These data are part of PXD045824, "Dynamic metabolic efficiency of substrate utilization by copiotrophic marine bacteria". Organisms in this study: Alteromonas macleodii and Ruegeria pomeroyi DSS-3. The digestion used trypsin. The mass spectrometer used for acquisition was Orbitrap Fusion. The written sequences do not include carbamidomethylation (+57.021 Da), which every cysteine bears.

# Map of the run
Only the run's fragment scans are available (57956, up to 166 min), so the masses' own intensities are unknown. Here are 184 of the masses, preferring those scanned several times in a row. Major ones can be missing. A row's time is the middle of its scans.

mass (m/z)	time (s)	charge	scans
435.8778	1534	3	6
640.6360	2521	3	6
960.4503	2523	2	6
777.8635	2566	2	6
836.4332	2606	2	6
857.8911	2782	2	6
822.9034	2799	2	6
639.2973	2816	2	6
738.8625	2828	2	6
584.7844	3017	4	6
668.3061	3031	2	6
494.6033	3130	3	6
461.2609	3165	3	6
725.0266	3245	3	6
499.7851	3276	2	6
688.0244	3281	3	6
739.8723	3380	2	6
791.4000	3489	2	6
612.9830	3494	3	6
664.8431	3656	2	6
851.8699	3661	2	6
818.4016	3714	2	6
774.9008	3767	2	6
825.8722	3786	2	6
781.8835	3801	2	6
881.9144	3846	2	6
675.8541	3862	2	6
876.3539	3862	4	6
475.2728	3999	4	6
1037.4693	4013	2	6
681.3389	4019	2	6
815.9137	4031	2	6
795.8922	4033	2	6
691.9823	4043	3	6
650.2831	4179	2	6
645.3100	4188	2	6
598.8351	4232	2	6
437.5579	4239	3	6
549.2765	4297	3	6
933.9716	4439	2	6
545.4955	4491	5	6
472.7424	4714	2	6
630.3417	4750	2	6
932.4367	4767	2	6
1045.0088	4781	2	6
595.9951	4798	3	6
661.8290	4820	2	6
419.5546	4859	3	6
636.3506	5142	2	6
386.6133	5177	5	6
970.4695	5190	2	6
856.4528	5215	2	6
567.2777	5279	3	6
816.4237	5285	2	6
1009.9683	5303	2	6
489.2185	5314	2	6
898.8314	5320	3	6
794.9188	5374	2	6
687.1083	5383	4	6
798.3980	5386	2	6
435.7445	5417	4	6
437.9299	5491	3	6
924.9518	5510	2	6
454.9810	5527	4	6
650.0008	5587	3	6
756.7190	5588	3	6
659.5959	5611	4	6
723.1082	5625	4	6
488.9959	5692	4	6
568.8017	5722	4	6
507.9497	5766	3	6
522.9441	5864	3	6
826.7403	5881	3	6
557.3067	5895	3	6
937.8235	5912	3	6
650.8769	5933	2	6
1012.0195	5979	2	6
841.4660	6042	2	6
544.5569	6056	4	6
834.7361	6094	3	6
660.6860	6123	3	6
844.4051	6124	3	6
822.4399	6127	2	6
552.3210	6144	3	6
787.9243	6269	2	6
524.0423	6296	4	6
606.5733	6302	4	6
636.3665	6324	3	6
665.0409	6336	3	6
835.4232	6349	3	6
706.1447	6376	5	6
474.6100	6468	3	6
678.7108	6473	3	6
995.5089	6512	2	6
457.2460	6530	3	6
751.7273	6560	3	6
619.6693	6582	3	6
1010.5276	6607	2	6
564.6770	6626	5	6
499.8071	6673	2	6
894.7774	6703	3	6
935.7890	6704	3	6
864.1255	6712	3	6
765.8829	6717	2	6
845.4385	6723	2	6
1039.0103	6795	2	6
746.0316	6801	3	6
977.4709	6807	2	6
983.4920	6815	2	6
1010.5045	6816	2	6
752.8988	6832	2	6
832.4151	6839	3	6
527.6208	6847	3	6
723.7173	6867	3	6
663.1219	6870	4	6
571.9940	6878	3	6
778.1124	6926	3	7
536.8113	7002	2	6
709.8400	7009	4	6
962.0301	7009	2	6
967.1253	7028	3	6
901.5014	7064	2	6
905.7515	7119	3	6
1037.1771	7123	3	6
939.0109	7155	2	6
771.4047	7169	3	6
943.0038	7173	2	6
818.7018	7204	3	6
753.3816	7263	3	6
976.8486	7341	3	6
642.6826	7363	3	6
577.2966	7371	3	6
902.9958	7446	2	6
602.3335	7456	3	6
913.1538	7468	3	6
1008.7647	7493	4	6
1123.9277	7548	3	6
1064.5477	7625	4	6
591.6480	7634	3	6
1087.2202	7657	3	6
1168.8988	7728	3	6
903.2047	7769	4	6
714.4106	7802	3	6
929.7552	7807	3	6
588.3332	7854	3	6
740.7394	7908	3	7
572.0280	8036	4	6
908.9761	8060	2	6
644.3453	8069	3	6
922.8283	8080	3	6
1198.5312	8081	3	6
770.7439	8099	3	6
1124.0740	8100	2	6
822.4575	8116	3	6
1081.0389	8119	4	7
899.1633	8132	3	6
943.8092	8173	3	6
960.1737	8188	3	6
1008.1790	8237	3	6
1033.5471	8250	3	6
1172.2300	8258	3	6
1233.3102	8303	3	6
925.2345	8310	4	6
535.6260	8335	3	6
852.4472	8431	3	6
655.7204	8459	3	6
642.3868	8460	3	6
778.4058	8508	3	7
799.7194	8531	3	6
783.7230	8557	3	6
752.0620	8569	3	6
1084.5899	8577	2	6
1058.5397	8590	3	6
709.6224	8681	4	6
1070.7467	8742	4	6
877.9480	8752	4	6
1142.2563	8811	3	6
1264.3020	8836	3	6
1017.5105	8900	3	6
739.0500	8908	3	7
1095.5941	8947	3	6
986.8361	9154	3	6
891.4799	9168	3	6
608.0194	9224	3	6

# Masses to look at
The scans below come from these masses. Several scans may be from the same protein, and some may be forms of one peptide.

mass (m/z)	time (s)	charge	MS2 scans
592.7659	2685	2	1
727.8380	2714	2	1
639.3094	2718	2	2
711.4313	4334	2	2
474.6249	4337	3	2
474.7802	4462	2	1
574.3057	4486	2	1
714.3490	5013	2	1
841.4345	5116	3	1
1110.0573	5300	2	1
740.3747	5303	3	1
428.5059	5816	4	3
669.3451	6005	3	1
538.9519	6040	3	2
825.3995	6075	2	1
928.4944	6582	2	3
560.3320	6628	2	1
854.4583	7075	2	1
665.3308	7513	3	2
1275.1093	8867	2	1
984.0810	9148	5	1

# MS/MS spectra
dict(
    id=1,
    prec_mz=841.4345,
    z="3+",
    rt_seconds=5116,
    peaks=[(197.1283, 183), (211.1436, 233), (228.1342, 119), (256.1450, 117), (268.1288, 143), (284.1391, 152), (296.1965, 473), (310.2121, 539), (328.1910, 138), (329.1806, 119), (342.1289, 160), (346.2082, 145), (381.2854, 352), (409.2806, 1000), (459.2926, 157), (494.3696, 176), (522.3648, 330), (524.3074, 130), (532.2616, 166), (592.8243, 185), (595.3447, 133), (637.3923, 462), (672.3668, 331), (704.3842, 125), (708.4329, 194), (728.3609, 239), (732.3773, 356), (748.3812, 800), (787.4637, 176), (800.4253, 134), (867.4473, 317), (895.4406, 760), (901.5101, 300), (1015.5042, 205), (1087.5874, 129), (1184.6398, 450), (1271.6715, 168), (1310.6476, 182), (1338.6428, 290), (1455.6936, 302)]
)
Sequences that fit:
  FRGTAQAYPSTASPWNGGTIIQAK	0.90
Fragment matches: y3-NH3+ at 329.1806; y3+ at 346.2082; y4+ at 459.2926; y11++ at 592.8243; a7+ at 704.3842; b7+ at 732.3773; y8+ at 787.4637; a8+ at 867.4473; b8+ at 895.4406; y9+ at 901.5101; y10+ at 1087.5874; y11+ at 1184.6398; y12+ at 1271.6715; a13+ at 1310.6476; b13+ at 1338.6428

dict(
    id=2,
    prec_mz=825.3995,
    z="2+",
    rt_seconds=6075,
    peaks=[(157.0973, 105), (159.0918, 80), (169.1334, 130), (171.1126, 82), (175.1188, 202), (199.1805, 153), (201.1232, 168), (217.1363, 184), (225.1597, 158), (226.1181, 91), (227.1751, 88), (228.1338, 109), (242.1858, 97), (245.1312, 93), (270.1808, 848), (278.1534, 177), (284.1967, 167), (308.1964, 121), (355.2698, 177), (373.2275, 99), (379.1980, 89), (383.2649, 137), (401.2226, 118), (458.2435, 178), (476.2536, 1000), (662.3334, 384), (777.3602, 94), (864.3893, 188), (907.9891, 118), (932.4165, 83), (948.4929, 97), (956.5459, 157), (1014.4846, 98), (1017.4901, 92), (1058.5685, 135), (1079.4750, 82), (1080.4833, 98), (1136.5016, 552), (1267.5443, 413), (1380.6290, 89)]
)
Sequences that fit:
  VGIIMGSQSDWPTMK	0.90
Fragment matches: b2+ at 157.0973; imm W at 159.0918; internal GI at 171.1126; internal II-CO at 199.1805; internal IM-CO at 217.1363; internal II at 227.1751; a3+ at 242.1858; internal IM at 245.1312; b3+ at 270.1808; y2+ at 278.1534; internal GII at 284.1967; a4+ at 355.2698; y3+ at 379.1980; b4+ at 383.2649; y4-H2O+ at 458.2435; y4+ at 476.2536; y5+ at 662.3334; y6+ at 777.3602; y7+ at 864.3893; y9+ at 1079.4750; y9+ M+1 at 1080.4833; y10+ at 1136.5016; y11+ at 1267.5443; y12+ at 1380.6290

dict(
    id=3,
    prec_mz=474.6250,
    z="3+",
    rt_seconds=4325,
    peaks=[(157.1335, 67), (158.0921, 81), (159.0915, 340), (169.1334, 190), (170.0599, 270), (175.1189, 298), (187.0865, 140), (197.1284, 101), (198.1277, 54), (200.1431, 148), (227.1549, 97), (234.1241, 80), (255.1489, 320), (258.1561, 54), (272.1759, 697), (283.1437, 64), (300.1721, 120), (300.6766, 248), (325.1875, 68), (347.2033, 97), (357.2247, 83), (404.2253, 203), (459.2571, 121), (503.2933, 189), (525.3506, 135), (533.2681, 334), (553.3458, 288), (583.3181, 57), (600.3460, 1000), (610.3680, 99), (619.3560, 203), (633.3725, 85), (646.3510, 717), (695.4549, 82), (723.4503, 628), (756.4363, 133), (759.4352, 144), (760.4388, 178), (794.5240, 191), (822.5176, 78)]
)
Sequences that fit:
  TRVPVIGVPVQTR	0.99
Fragment matches: y1-NH3+ at 158.0921; y1+ at 175.1189; b2+ at 258.1561; y5++ at 300.6766; internal PVQ at 325.1875; b3+ at 357.2247; y3+ at 404.2253; y4+ at 503.2933; a5+ at 525.3506; b5+ at 553.3458; y5-NH3+ at 583.3181; y5+ at 600.3460; a7+ at 695.4549; b7+ at 723.4503; y7+ at 756.4363; a8+ at 794.5240; b8+ at 822.5176

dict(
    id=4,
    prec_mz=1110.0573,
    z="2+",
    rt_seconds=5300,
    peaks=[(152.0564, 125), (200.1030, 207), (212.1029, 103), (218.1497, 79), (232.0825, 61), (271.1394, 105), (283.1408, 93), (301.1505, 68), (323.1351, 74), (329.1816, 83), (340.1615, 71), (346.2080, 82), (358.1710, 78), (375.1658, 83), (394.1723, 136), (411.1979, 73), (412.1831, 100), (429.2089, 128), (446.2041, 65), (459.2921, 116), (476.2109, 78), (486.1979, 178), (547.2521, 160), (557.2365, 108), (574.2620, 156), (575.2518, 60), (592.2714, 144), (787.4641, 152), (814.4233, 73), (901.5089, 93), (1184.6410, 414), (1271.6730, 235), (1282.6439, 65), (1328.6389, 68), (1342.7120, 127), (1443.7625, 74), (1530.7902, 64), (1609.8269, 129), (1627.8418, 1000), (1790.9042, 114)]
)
Against scan 1, the neutral mass is about 303.18 Da lighter. The peaks in common include that scan's y3+, y4+, y8+, y9+, y11+ and y12+. Shifted by that mass: that scan's b8+ to 592.2714 (b6+ here).
Sequences that fit:
  GTAQAYPSTASPWNGGTIIQAK	0.99
Fragment matches: internal AQ at 200.1030; b3-H2O+ at 212.1029; y2+ at 218.1497; internal AQA at 271.1394; internal TAQ-H2O at 283.1408; internal TAQ at 301.1505; y3-NH3+ at 329.1816; b4-H2O+ at 340.1615; y3+ at 346.2080; b4+ at 358.1710; b5-H2O+ at 411.1979; b5-NH3+ at 412.1831; b5+ at 429.2089; y4+ at 459.2921; b6-H2O+ at 574.2620; b6+ at 592.2714; y8+ at 787.4641; y16++ at 814.4233; y9+ at 901.5089; y11+ at 1184.6410; y12+ at 1271.6730; y13+ at 1342.7120; y14+ at 1443.7625; y15+ at 1530.7902; y16-H2O+ at 1609.8269; y16+ at 1627.8418; y17+ at 1790.9042

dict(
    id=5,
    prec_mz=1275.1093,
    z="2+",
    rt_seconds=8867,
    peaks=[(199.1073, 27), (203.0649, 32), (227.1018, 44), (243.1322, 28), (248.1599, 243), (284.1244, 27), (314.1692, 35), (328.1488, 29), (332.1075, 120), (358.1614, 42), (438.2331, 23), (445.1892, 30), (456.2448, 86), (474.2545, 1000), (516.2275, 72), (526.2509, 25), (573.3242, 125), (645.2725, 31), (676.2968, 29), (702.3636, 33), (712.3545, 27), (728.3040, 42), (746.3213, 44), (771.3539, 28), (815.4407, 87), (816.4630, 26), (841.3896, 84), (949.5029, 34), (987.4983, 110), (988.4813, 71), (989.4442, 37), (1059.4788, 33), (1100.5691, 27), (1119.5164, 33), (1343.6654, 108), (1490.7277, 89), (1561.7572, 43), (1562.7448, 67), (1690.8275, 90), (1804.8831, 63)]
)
Sequences that fit:
  SDELAETIEAFGDALGDLEVPETK	0.99
Fragment matches: internal PE-CO at 199.1073; b2+ at 203.0649; internal PE at 227.1018; internal EL at 243.1322; y2+ at 248.1599; internal ELA at 314.1692; internal PET at 328.1488; b3+ at 332.1075; internal DEL at 358.1614; b4+ at 445.1892; y4-H2O+ at 456.2448; y4+ at 474.2545; b5+ at 516.2275; y5+ at 573.3242; b6+ at 645.2725; y6+ at 702.3636; b7-H2O+ at 728.3040; b7+ at 746.3213; y7+ at 815.4407; b8-H2O+ at 841.3896; y9+ at 987.4983; b10+ at 1059.4788; y10+ at 1100.5691; y13+ at 1343.6654; y14+ at 1490.7277; y15+ at 1561.7572; b15+ at 1562.7448; y16+ at 1690.8275

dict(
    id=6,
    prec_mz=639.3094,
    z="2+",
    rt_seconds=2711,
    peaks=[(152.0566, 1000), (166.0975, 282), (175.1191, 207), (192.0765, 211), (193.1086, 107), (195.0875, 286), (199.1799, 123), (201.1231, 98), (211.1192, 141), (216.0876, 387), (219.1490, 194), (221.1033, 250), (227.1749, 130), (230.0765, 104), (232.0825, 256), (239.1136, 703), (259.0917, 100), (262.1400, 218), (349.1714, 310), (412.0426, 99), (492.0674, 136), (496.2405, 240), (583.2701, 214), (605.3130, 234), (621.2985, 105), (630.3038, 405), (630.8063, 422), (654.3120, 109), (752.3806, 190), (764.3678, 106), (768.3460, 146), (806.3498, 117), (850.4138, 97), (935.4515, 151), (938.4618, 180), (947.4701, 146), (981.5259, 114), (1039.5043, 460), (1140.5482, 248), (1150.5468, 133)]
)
Sequences that fit:
  HTTGINASFSDK	0.99
Fragment matches: a2+ at 211.1192; b2-H2O+ at 221.1033; b2+ at 239.1136; y2+ at 262.1400; y3+ at 349.1714; y4+ at 496.2405; y5+ at 583.2701; precursor-H2O++ at 630.3038; precursor-H2O++ M+1 at 630.8063; y6+ at 654.3120; b8-H2O+ at 764.3678; y7+ at 768.3460; y9+ at 938.4618; y10+ at 1039.5043; y11+ at 1140.5482

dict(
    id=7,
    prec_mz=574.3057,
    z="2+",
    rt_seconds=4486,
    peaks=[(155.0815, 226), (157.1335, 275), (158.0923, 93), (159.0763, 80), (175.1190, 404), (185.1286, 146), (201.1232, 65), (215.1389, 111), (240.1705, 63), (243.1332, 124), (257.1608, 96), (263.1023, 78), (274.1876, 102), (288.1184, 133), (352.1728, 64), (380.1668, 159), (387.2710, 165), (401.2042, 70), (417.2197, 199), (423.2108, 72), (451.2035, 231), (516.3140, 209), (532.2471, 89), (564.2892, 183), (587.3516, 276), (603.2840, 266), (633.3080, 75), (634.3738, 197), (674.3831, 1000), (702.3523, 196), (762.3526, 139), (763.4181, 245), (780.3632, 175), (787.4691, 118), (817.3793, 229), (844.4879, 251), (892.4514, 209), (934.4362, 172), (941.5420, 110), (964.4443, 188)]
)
Sequences that fit:
  AALEEGGFVVR	0.90
Fragment matches: y1-NH3+ at 158.0923; y1+ at 175.1190; y2-NH3+ at 257.1608; y2+ at 274.1876; y6+ at 634.3738; y7+ at 763.4181; y8+ at 892.4514
Looks chimeric with: NAGHALSEPGISAELVR/3 at m/z 574.30, with b4+ at 380.1668; y3+ at 387.2710; b5+ at 451.2035; y4+ at 516.3140; b6+ at 564.2892; y5+ at 587.3516; y6+ at 674.3831; b8+ at 780.3632; y7+ at 787.4691; y8+ at 844.4879; b10+ at 934.4362; y9+ at 941.5420

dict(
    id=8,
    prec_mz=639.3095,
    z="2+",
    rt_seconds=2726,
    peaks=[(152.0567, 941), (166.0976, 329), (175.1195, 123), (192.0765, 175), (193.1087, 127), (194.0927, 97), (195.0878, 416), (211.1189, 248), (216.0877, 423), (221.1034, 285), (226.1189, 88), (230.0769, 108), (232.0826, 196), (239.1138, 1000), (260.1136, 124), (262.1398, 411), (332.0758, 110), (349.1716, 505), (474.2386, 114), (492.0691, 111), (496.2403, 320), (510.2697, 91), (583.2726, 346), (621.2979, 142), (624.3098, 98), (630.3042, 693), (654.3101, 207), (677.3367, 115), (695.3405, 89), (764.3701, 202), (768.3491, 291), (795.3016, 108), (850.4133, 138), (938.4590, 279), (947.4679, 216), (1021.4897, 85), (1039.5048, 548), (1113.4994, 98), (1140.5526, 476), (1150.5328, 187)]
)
Same precursor as scan 6 and at about the same time. Shared peaks include scan 6's y3+, y4+, y5+, y6+, y7+, y9+, y10+ and y11+.
Sequences that fit:
  HTTGINASFSDK	0.99
Fragment matches: a2+ at 211.1189; b2-H2O+ at 221.1034; b2+ at 239.1138; y2+ at 262.1398; y3+ at 349.1716; y4+ at 496.2403; b5+ at 510.2697; y5+ at 583.2726; b6+ at 624.3098; precursor-H2O++ at 630.3042; y6+ at 654.3101; b7-H2O+ at 677.3367; b7+ at 695.3405; b8-H2O+ at 764.3701; y7+ at 768.3491; y9+ at 938.4590; y10-H2O+ at 1021.4897; y10+ at 1039.5048; b11-H2O+ at 1113.4994; y11+ at 1140.5526

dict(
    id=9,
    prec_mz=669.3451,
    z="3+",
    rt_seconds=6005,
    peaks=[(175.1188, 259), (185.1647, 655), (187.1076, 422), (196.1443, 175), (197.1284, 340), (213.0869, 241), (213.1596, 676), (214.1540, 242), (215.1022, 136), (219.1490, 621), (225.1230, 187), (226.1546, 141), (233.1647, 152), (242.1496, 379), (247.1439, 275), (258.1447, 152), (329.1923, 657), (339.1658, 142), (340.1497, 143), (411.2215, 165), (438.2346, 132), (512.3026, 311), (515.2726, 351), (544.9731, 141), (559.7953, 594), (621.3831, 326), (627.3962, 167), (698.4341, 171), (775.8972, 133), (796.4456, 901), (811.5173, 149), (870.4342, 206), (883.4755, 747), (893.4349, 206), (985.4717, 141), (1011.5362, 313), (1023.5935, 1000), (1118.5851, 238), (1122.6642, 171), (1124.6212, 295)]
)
Sequences that fit:
  QIDVFLGDPKNDQFLEK	0.90
Fragment matches: a2+ at 214.1540; b2-NH3+ at 225.1230; b2+ at 242.1496; y2-H2O+ at 258.1447; b3-H2O+ at 339.1658; b3-NH3+ at 340.1497; b4-H2O+ at 438.2346; y9++ at 559.7953; y13++ at 775.8972; b8-H2O+ at 870.4342; y7+ at 893.4349; y9+ at 1118.5851
Looks chimeric with: FVAGPDGQLVPDIAGKLPGR/3 at m/z 669.71, with y1+ at 175.1188; b2+ at 247.1439; y3+ at 329.1923; y6+ at 627.3962; y7+ at 698.4341; y8+ at 811.5173; y10+ at 1023.5935; y11+ at 1122.6642

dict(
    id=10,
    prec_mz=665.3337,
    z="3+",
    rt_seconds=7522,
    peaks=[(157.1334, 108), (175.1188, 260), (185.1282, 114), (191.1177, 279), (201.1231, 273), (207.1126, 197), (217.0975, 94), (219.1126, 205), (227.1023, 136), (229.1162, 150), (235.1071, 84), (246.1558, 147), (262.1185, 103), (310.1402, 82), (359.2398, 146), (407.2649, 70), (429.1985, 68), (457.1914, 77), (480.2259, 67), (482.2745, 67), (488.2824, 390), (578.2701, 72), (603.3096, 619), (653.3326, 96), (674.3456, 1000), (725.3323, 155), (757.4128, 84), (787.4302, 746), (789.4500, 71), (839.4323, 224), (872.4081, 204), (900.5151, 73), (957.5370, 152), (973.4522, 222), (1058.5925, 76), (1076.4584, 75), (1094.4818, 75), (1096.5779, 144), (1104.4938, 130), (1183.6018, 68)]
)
Sequences that fit:
  AFFNPETETGILADELAR	0.99
Fragment matches: internal LA-CO at 157.1334; y1+ at 175.1188; internal LA at 185.1282; a2+ at 191.1177; b2+ at 219.1126; internal PE at 227.1023; y2+ at 246.1558; internal FN at 262.1185; y3+ at 359.2398; internal LADE at 429.1985; internal PETE at 457.1914; b4+ at 480.2259; y4+ at 488.2824; y5+ at 603.3096; y6+ at 674.3456; y7+ at 787.4302; y8+ at 900.5151; y9+ at 957.5370; y10+ at 1058.5925; b10-H2O+ at 1076.4584; b10+ at 1094.4818

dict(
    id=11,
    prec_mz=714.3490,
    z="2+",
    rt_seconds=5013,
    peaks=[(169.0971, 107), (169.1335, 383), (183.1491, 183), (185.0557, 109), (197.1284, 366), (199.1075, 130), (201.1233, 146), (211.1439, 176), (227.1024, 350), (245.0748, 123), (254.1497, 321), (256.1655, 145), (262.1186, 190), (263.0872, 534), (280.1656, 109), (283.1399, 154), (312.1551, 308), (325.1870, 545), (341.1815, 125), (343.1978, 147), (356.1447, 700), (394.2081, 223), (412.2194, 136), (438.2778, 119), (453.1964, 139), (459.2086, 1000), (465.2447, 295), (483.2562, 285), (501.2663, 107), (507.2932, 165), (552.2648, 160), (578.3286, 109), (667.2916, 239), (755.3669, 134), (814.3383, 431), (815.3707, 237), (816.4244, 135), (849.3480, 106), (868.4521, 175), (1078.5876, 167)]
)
Sequences that fit:
  AALSASIPEEPVDE	0.90
Fragment matches: y2-H2O+ at 245.0748; b3+ at 256.1655; y2+ at 263.0872; internal PVD at 312.1551; b4-H2O+ at 325.1870; b4+ at 343.1978; internal PEE at 356.1447; internal PEEP at 453.1964; y4+ at 459.2086; b6-H2O+ at 483.2562; b6+ at 501.2663; internal PEEPV at 552.2648; internal PEEPVD at 667.2916; y7+ at 814.3383

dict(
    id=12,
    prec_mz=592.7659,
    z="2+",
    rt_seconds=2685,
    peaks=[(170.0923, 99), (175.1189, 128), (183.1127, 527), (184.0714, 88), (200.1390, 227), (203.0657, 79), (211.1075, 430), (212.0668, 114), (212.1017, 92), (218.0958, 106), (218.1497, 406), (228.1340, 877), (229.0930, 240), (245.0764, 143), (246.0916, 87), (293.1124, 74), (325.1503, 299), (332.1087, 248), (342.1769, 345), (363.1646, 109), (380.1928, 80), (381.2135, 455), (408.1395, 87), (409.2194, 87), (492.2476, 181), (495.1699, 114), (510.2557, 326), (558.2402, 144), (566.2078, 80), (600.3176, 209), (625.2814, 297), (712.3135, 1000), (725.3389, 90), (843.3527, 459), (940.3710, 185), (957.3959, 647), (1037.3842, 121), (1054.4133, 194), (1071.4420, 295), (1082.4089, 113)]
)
Sequences that fit:
  LNNMSDEYAK	0.99
Fragment matches: a2+ at 200.1390; internal SD at 203.0657; b2-NH3+ at 211.1075; internal NM-CO at 218.0958; y2+ at 218.1497; b2+ at 228.1340; internal NN at 229.0930; internal DE at 245.0764; internal NM at 246.0916; internal EY at 293.1124; b3-NH3+ at 325.1503; internal SDE at 332.1087; b3+ at 342.1769; y3+ at 381.2135; internal DEY at 408.1395; y4-H2O+ at 492.2476; internal SDEY at 495.1699; y4+ at 510.2557; y5+ at 625.2814; y6+ at 712.3135; y7+ at 843.3527; y8-NH3+ at 940.3710; y8+ at 957.3959; y9-NH3+ at 1054.4133; y9+ at 1071.4420

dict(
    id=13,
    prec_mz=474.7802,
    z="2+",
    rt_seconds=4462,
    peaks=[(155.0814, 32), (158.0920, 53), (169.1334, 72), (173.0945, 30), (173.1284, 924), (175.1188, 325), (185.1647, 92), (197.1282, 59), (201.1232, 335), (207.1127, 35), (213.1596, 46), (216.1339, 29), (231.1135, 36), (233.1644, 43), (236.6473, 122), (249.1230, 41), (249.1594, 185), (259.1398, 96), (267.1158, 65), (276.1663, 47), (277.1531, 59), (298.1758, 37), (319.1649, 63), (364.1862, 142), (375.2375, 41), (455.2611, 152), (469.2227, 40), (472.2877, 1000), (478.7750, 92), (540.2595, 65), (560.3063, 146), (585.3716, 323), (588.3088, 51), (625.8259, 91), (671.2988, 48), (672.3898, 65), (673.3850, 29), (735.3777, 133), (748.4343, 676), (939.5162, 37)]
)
Sequences that fit:
  SLYLPVTR	0.99
Fragment matches: y1-NH3+ at 158.0920; internal PV-CO at 169.1334; a2+ at 173.1284; y1+ at 175.1188; internal PV at 197.1282; b2+ at 201.1232; y4++ at 236.6473; internal LY-CO at 249.1594; y2-NH3+ at 259.1398; y2+ at 276.1663; internal LY at 277.1531; internal PVT at 298.1758; b3+ at 364.1862; y3+ at 375.2375; y4-NH3+ at 455.2611; y4+ at 472.2877; y5+ at 585.3716; b6+ at 673.3850; y6+ at 748.4343

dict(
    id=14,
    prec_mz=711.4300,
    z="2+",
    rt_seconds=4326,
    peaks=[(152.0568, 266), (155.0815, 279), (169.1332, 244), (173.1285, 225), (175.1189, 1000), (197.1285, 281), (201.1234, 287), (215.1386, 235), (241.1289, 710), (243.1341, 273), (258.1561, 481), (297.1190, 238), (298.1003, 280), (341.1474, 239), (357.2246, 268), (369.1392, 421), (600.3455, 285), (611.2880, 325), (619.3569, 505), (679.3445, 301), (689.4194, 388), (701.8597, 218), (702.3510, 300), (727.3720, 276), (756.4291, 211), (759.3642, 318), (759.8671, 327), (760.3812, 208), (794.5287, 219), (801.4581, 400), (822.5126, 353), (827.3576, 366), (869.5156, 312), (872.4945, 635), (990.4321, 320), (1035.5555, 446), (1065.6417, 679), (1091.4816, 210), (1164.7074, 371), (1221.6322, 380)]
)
The same neutral mass as scan 3, in a different charge state and at about the same time. Recurring here: scan 3's b2+, b3+, b8+, y1+, y5+ and y7+.
Sequences that fit:
  TRVPVIGVPVQTR	0.99
Fragment matches: y1+ at 175.1189; b2-NH3+ at 241.1289; b2+ at 258.1561; b3+ at 357.2246; y5+ at 600.3455; y7+ at 756.4291; a8+ at 794.5287; b8+ at 822.5126; y8+ at 869.5156; y10+ at 1065.6417; y11+ at 1164.7074

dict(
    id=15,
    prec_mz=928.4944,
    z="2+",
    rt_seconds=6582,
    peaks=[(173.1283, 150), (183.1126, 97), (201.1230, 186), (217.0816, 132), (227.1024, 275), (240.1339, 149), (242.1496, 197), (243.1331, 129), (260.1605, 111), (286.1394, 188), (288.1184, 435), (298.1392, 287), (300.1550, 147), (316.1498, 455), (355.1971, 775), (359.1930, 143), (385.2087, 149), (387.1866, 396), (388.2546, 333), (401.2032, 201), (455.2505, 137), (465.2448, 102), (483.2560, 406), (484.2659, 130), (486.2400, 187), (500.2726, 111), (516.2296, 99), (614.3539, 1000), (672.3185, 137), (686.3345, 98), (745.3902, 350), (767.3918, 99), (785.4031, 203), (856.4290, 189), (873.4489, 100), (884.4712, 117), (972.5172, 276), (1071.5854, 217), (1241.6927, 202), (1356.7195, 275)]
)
Sequences that fit:
  VTDALDGLVVQMPEKQI	0.99
Fragment matches: a2+ at 173.1283; b2-H2O+ at 183.1126; b2+ at 201.1230; internal TD at 217.0816; internal PE at 227.1024; y2-H2O+ at 242.1496; y2-NH3+ at 243.1331; y2+ at 260.1605; internal LDG at 286.1394; internal TDA at 288.1184; b3-H2O+ at 298.1392; internal DAL at 300.1550; b3+ at 316.1498; internal PEK at 355.1971; a4+ at 359.1930; internal DGLV at 385.2087; b4+ at 387.1866; y3+ at 388.2546; internal TDAL at 401.2032; internal PEKQ at 483.2560; internal MPEK at 486.2400; b5+ at 500.2726; y5+ at 614.3539; b7+ at 672.3185; y6+ at 745.3902; b8-H2O+ at 767.3918; b8+ at 785.4031; y7-NH3+ at 856.4290; y7+ at 873.4489; b9+ at 884.4712; y8+ at 972.5172; y9+ at 1071.5854; y11+ at 1241.6927; y12+ at 1356.7195

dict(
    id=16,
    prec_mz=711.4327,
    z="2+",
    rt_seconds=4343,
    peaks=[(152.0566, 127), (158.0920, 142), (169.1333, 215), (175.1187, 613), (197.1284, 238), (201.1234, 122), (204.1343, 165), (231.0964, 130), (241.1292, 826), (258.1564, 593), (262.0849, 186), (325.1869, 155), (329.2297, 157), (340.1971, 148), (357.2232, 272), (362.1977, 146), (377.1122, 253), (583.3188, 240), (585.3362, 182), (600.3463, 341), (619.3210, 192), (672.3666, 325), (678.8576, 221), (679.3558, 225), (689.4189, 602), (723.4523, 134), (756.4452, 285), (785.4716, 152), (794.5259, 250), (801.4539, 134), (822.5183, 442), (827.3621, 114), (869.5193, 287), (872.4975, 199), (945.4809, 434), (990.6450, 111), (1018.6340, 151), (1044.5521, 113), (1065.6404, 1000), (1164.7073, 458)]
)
Same neutral mass as scan 3, in a different charge state and at about the same time. Recurring here: that scan's b2+, b3+, b7+, b8+, y1+ and y5+.
Sequences that fit:
  TRVPVIGVPVQTR	0.99
Fragment matches: y1-NH3+ at 158.0920; internal VP-CO at 169.1333; y1+ at 175.1187; internal VP at 197.1284; b2-NH3+ at 241.1292; b2+ at 258.1564; internal PVQ at 325.1869; a3+ at 329.2297; b3-NH3+ at 340.1971; b3+ at 357.2232; y5-NH3+ at 583.3188; y5+ at 600.3463; b7+ at 723.4523; a8+ at 794.5259; b8+ at 822.5183; y8+ at 869.5193; a10+ at 990.6450; b10+ at 1018.6340; y10+ at 1065.6404; y11+ at 1164.7073
Looks chimeric with: M[+15.9949]NDVCISPEALR/2 at m/z 710.83, with b2+ at 262.0849; b3+ at 377.1122; y5+ at 585.3362; y6+ at 672.3666; y8+ at 945.4809; y9+ at 1044.5521

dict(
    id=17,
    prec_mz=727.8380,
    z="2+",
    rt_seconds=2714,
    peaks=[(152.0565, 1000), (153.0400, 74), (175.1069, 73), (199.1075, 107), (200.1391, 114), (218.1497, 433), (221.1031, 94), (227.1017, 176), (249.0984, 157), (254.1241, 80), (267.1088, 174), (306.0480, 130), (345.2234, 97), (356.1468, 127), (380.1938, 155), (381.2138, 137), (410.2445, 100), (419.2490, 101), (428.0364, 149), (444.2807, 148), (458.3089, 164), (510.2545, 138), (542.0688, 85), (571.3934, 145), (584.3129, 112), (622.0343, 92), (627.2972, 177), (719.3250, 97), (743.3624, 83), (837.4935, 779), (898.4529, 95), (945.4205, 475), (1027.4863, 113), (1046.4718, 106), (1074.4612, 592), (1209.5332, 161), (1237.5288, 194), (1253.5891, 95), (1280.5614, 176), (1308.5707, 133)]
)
Compared with scan 12, this peptide measures about 270.14 Da heavier. Recurring here: scan 12's y2+, y3+ and y4+.
Sequences that fit:
  NRLNNMSDEYAK	0.90
Fragment matches: y2-H2O+ at 200.1391; y2+ at 218.1497; b2-NH3+ at 254.1241; y3+ at 381.2138; y4+ at 510.2545; precursor-NH3++ at 719.3250; b6+ at 743.3624; b8+ at 945.4205; a9+ at 1046.4718; b9+ at 1074.4612; a10+ at 1209.5332; b10+ at 1237.5288; a11+ at 1280.5614; b11+ at 1308.5707

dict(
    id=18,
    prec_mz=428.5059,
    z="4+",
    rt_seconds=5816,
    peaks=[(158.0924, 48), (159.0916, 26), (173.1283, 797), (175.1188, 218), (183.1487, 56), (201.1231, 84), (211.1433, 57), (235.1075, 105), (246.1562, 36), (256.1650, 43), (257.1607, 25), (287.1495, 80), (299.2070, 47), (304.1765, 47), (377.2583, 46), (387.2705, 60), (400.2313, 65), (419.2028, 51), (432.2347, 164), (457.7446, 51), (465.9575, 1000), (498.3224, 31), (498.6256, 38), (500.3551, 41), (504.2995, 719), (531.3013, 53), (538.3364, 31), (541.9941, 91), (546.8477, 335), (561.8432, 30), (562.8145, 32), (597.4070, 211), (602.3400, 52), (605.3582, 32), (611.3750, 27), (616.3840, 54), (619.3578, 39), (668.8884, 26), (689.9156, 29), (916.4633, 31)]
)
Sequences that fit:
  SLDFRPLERPLIVR	0.99
Fragment matches: y1-NH3+ at 158.0924; a2+ at 173.1283; y1+ at 175.1188; internal PL-CO at 183.1487; b2+ at 201.1231; internal PL at 211.1433; y2-NH3+ at 257.1607; y5++ at 299.2070; internal FR at 304.1765; y6++ at 377.2583; y3+ at 387.2705; internal DFR at 419.2028; y11+++ at 465.9575; y8++ at 498.3224; y4+ at 500.3551; y12+++ at 504.2995; y9-NH3++ at 538.3364; y13+++ at 541.9941; y9++ at 546.8477; y5+ at 597.4070; y10-NH3++ at 616.3840; y11-NH3++ at 689.9156

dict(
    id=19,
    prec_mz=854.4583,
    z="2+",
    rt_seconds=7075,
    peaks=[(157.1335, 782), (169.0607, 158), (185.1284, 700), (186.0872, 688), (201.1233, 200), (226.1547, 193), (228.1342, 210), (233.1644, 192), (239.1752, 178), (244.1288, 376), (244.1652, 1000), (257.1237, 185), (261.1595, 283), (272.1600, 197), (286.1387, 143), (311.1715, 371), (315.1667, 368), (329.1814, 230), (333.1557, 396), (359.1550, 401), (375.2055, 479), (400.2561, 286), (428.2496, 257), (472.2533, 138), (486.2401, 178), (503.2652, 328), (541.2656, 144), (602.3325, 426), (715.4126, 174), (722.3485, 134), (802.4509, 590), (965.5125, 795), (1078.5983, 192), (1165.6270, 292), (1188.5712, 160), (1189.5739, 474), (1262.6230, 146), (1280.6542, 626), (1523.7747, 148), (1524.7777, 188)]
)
Sequences that fit:
  ALSGVDSLYSIVQMPK	0.90
Fragment matches: a2+ at 157.1335; b2+ at 185.1284; internal LS at 201.1233; y2-H2O+ at 226.1547; internal VQ at 228.1342; internal SGV at 244.1288; y2+ at 244.1652; b3+ at 272.1600; b4-H2O+ at 311.1715; b4+ at 329.1814; internal SGVD at 359.1550; y3+ at 375.2055; a5+ at 400.2561; b5+ at 428.2496; y4-NH3+ at 486.2401; y4+ at 503.2652; y5+ at 602.3325; y6+ at 715.4126; y7+ at 802.4509; y8+ at 965.5125; y9+ at 1078.5983; y10+ at 1165.6270; y11+ at 1280.6542; y14+ at 1523.7747; y14+ M+1 at 1524.7777

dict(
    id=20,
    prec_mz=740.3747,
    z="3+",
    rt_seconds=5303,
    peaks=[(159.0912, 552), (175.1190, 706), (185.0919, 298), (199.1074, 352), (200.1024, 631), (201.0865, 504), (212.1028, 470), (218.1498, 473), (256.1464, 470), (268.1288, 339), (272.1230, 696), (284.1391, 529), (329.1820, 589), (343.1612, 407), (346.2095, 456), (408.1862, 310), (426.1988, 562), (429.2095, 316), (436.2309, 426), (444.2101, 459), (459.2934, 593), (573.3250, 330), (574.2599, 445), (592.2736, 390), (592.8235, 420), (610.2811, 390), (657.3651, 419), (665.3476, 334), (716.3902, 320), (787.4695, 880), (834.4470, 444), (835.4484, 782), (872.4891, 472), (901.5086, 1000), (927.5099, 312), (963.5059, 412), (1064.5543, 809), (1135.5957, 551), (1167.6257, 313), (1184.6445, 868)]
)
The same neutral mass as scan 4, at another charge and at about the same time. The peaks in common include scan 4's b5+, b6+, y2+, y3+, y4+, y8+, y9+ and y11+.
Sequences that fit:
  GTAQAYPSTASPWNGGTIIQAK	0.90
Fragment matches: imm W at 159.0912; b3-H2O+ at 212.1028; y2+ at 218.1498; y3-NH3+ at 329.1820; y3+ at 346.2095; b5+ at 429.2095; internal PSTAS at 444.2101; y4+ at 459.2934; b6-H2O+ at 574.2599; b6+ at 592.2736; y11++ at 592.8235; y8+ at 787.4695; y9+ at 901.5086; y11-NH3+ at 1167.6257; y11+ at 1184.6445

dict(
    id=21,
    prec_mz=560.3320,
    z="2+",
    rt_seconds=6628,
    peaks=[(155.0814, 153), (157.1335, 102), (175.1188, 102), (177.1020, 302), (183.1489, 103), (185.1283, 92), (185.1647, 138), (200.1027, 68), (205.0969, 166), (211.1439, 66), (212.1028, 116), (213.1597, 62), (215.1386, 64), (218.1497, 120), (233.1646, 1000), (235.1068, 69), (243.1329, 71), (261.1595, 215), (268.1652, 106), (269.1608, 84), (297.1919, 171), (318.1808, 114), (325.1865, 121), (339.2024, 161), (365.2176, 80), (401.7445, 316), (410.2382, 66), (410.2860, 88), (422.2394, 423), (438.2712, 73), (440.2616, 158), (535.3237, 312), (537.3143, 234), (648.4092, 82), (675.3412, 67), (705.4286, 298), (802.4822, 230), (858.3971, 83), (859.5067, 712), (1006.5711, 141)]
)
Sequences that fit:
  LFGPGLIGFAK	0.99
Fragment matches: internal GP at 155.0814; internal FG-CO at 177.1020; internal FG at 205.0969; internal GPG at 212.1028; y2+ at 218.1497; a2+ at 233.1646; b2+ at 261.1595; y5++ at 268.1652; b3+ at 318.1808; internal GPGL at 325.1865; y3+ at 365.2176; y8++ at 401.7445; y4+ at 422.2394; internal PGLIG at 438.2712; y5+ at 535.3237; y6+ at 648.4092; y7+ at 705.4286; y8+ at 802.4822; y9+ at 859.5067; y10+ at 1006.5711

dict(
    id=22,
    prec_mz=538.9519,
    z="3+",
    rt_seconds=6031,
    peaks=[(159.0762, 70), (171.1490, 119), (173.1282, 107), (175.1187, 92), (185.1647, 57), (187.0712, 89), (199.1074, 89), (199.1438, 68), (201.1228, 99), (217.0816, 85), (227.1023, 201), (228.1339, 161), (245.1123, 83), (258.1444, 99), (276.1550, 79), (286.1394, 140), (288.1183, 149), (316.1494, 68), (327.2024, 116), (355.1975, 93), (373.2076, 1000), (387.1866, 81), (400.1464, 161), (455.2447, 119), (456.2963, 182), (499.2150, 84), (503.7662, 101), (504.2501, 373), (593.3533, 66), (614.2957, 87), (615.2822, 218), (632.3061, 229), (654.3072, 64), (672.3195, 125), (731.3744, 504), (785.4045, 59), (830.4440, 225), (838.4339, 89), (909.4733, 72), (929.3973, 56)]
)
Relative to scan 15, this peptide measures about 241.14 Da lighter. Shared peaks include that scan's b2+, b3+, b4+, b7+ and b8+. Moved by the same mass: scan 15's y5+ to 373.2076 (y3+ here), y6+ to 504.2501 (y4+ here), y7+ to 632.3061 (y5+ here), y8+ to 731.3744 (y6+ here), y9+ to 830.4440 (y7+ here).
Sequences that fit:
  VTDALDGLVVQMPEK	0.99
Fragment matches: internal DA-CO at 159.0762; internal VV-CO at 171.1490; a2+ at 173.1282; internal DA at 187.0712; internal PE-CO at 199.1074; internal VV at 199.1438; b2+ at 201.1228; internal TD at 217.0816; internal PE at 227.1023; internal VQ at 228.1339; y2-H2O+ at 258.1444; y2+ at 276.1550; internal LDG at 286.1394; internal TDA at 288.1183; b3+ at 316.1494; internal VVQ at 327.2024; y3-H2O+ at 355.1975; y3+ at 373.2076; b4+ at 387.1866; y4+ at 504.2501; y5-H2O+ at 614.2957; y5-NH3+ at 615.2822; y5+ at 632.3061; b7-H2O+ at 654.3072; b7+ at 672.3195; y6+ at 731.3744; b8+ at 785.4045; y7+ at 830.4440
Looks chimeric with: MMHVPEGFVIPAGGMHPLAR/4 at m/z 537.52, with y1+ at 175.1187; b3+ at 400.1464; b4+ at 499.2150; y5+ at 593.3533; y8+ at 838.4339; y9+ at 909.4733; b8+ at 929.3973

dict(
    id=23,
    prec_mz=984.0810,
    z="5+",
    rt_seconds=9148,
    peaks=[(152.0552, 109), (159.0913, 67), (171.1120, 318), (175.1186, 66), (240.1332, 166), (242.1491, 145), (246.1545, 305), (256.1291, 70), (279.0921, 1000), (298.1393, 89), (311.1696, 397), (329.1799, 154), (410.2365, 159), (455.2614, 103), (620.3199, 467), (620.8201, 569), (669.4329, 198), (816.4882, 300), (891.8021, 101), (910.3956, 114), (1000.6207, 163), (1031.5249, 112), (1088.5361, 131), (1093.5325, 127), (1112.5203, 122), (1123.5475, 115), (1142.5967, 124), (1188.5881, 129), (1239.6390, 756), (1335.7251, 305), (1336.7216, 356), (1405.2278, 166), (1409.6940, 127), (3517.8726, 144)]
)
Sequences that fit: no peptide assigned

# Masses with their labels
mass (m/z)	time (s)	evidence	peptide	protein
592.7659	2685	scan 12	LNNMSDEYAK	ABC-three component systems C-terminal domain-containing protein (Q5LU24)
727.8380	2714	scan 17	NRLNNMSDEYAK	ABC-three component systems C-terminal domain-containing protein (Q5LU24)
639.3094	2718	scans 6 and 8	HTTGINASFSDK	ABC-three component systems C-terminal domain-containing protein (Q5LU24)
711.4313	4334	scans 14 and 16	TRVPVIGVPVQTR	purE
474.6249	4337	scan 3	TRVPVIGVPVQTR	purE
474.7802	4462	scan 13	SLYLPVTR	ABC-three component systems C-terminal domain-containing protein (Q5LU24)
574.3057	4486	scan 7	AALEEGGFVVR	Methyltransferase type 11 domain-containing protein (Q5LR84)
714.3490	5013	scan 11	AALSASIPEEPVDE	purE
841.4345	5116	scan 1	FRGTAQAYPSTASPWNGGTIIQAK	ABC-three component systems C-terminal domain-containing protein (Q5LU24)
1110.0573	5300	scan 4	GTAQAYPSTASPWNGGTIIQAK	ABC-three component systems C-terminal domain-containing protein (Q5LU24)
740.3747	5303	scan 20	GTAQAYPSTASPWNGGTIIQAK	ABC-three component systems C-terminal domain-containing protein (Q5LU24)
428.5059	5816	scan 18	SLDFRPLERPLIVR	ABC-three component systems C-terminal domain-containing protein (Q5LU24)
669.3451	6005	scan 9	QIDVFLGDPKNDQFLEK	ABC-three component systems C-terminal domain-containing protein (Q5LU24)
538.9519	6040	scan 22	VTDALDGLVVQMPEK	Iron-sulfur cluster-binding protein (Q5LTR5)
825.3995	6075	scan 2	VGIIMGSQSDWPTMK	purE
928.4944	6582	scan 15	VTDALDGLVVQMPEKQI	Iron-sulfur cluster-binding protein (Q5LTR5)
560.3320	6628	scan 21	LFGPGLIGFAK	ABC-three component systems C-terminal domain-containing protein (Q5LU24)
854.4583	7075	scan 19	ALSGVDSLYSIVQMPK	purE
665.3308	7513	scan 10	AFFNPETETGILADELAR	ABC-three component systems C-terminal domain-containing protein (Q5LU24)
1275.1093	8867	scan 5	SDELAETIEAFGDALGDLEVPETK	ABC-three component systems C-terminal domain-containing protein (Q5LU24)
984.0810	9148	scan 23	not assigned	-

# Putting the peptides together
- Scans 1, 4, 5, 6, 8, 9, 10, 12, 13, 17, 18, 20 and 21: 11 peptides of ABC-three component systems C-terminal domain-containing protein (SPO1234, Q5LU24). These scans cover residues 23-33, 43-96, 161-198, 211-222 and 226-250 of its 316 residues.
- Scans 2, 3, 11, 14, 16 and 19: 4 peptides of N5-carboxyaminoimidazole ribonucleotide mutase (purE, Q5LV09). These scans cover residues 6-20, 80-108 and 149-162 of its 162 residues.
- Scans 15 and 22: 2 peptides of Iron-sulfur cluster-binding protein (SPO1348, Q5LTR5). These scans cover residues 91-107 of its 107 residues.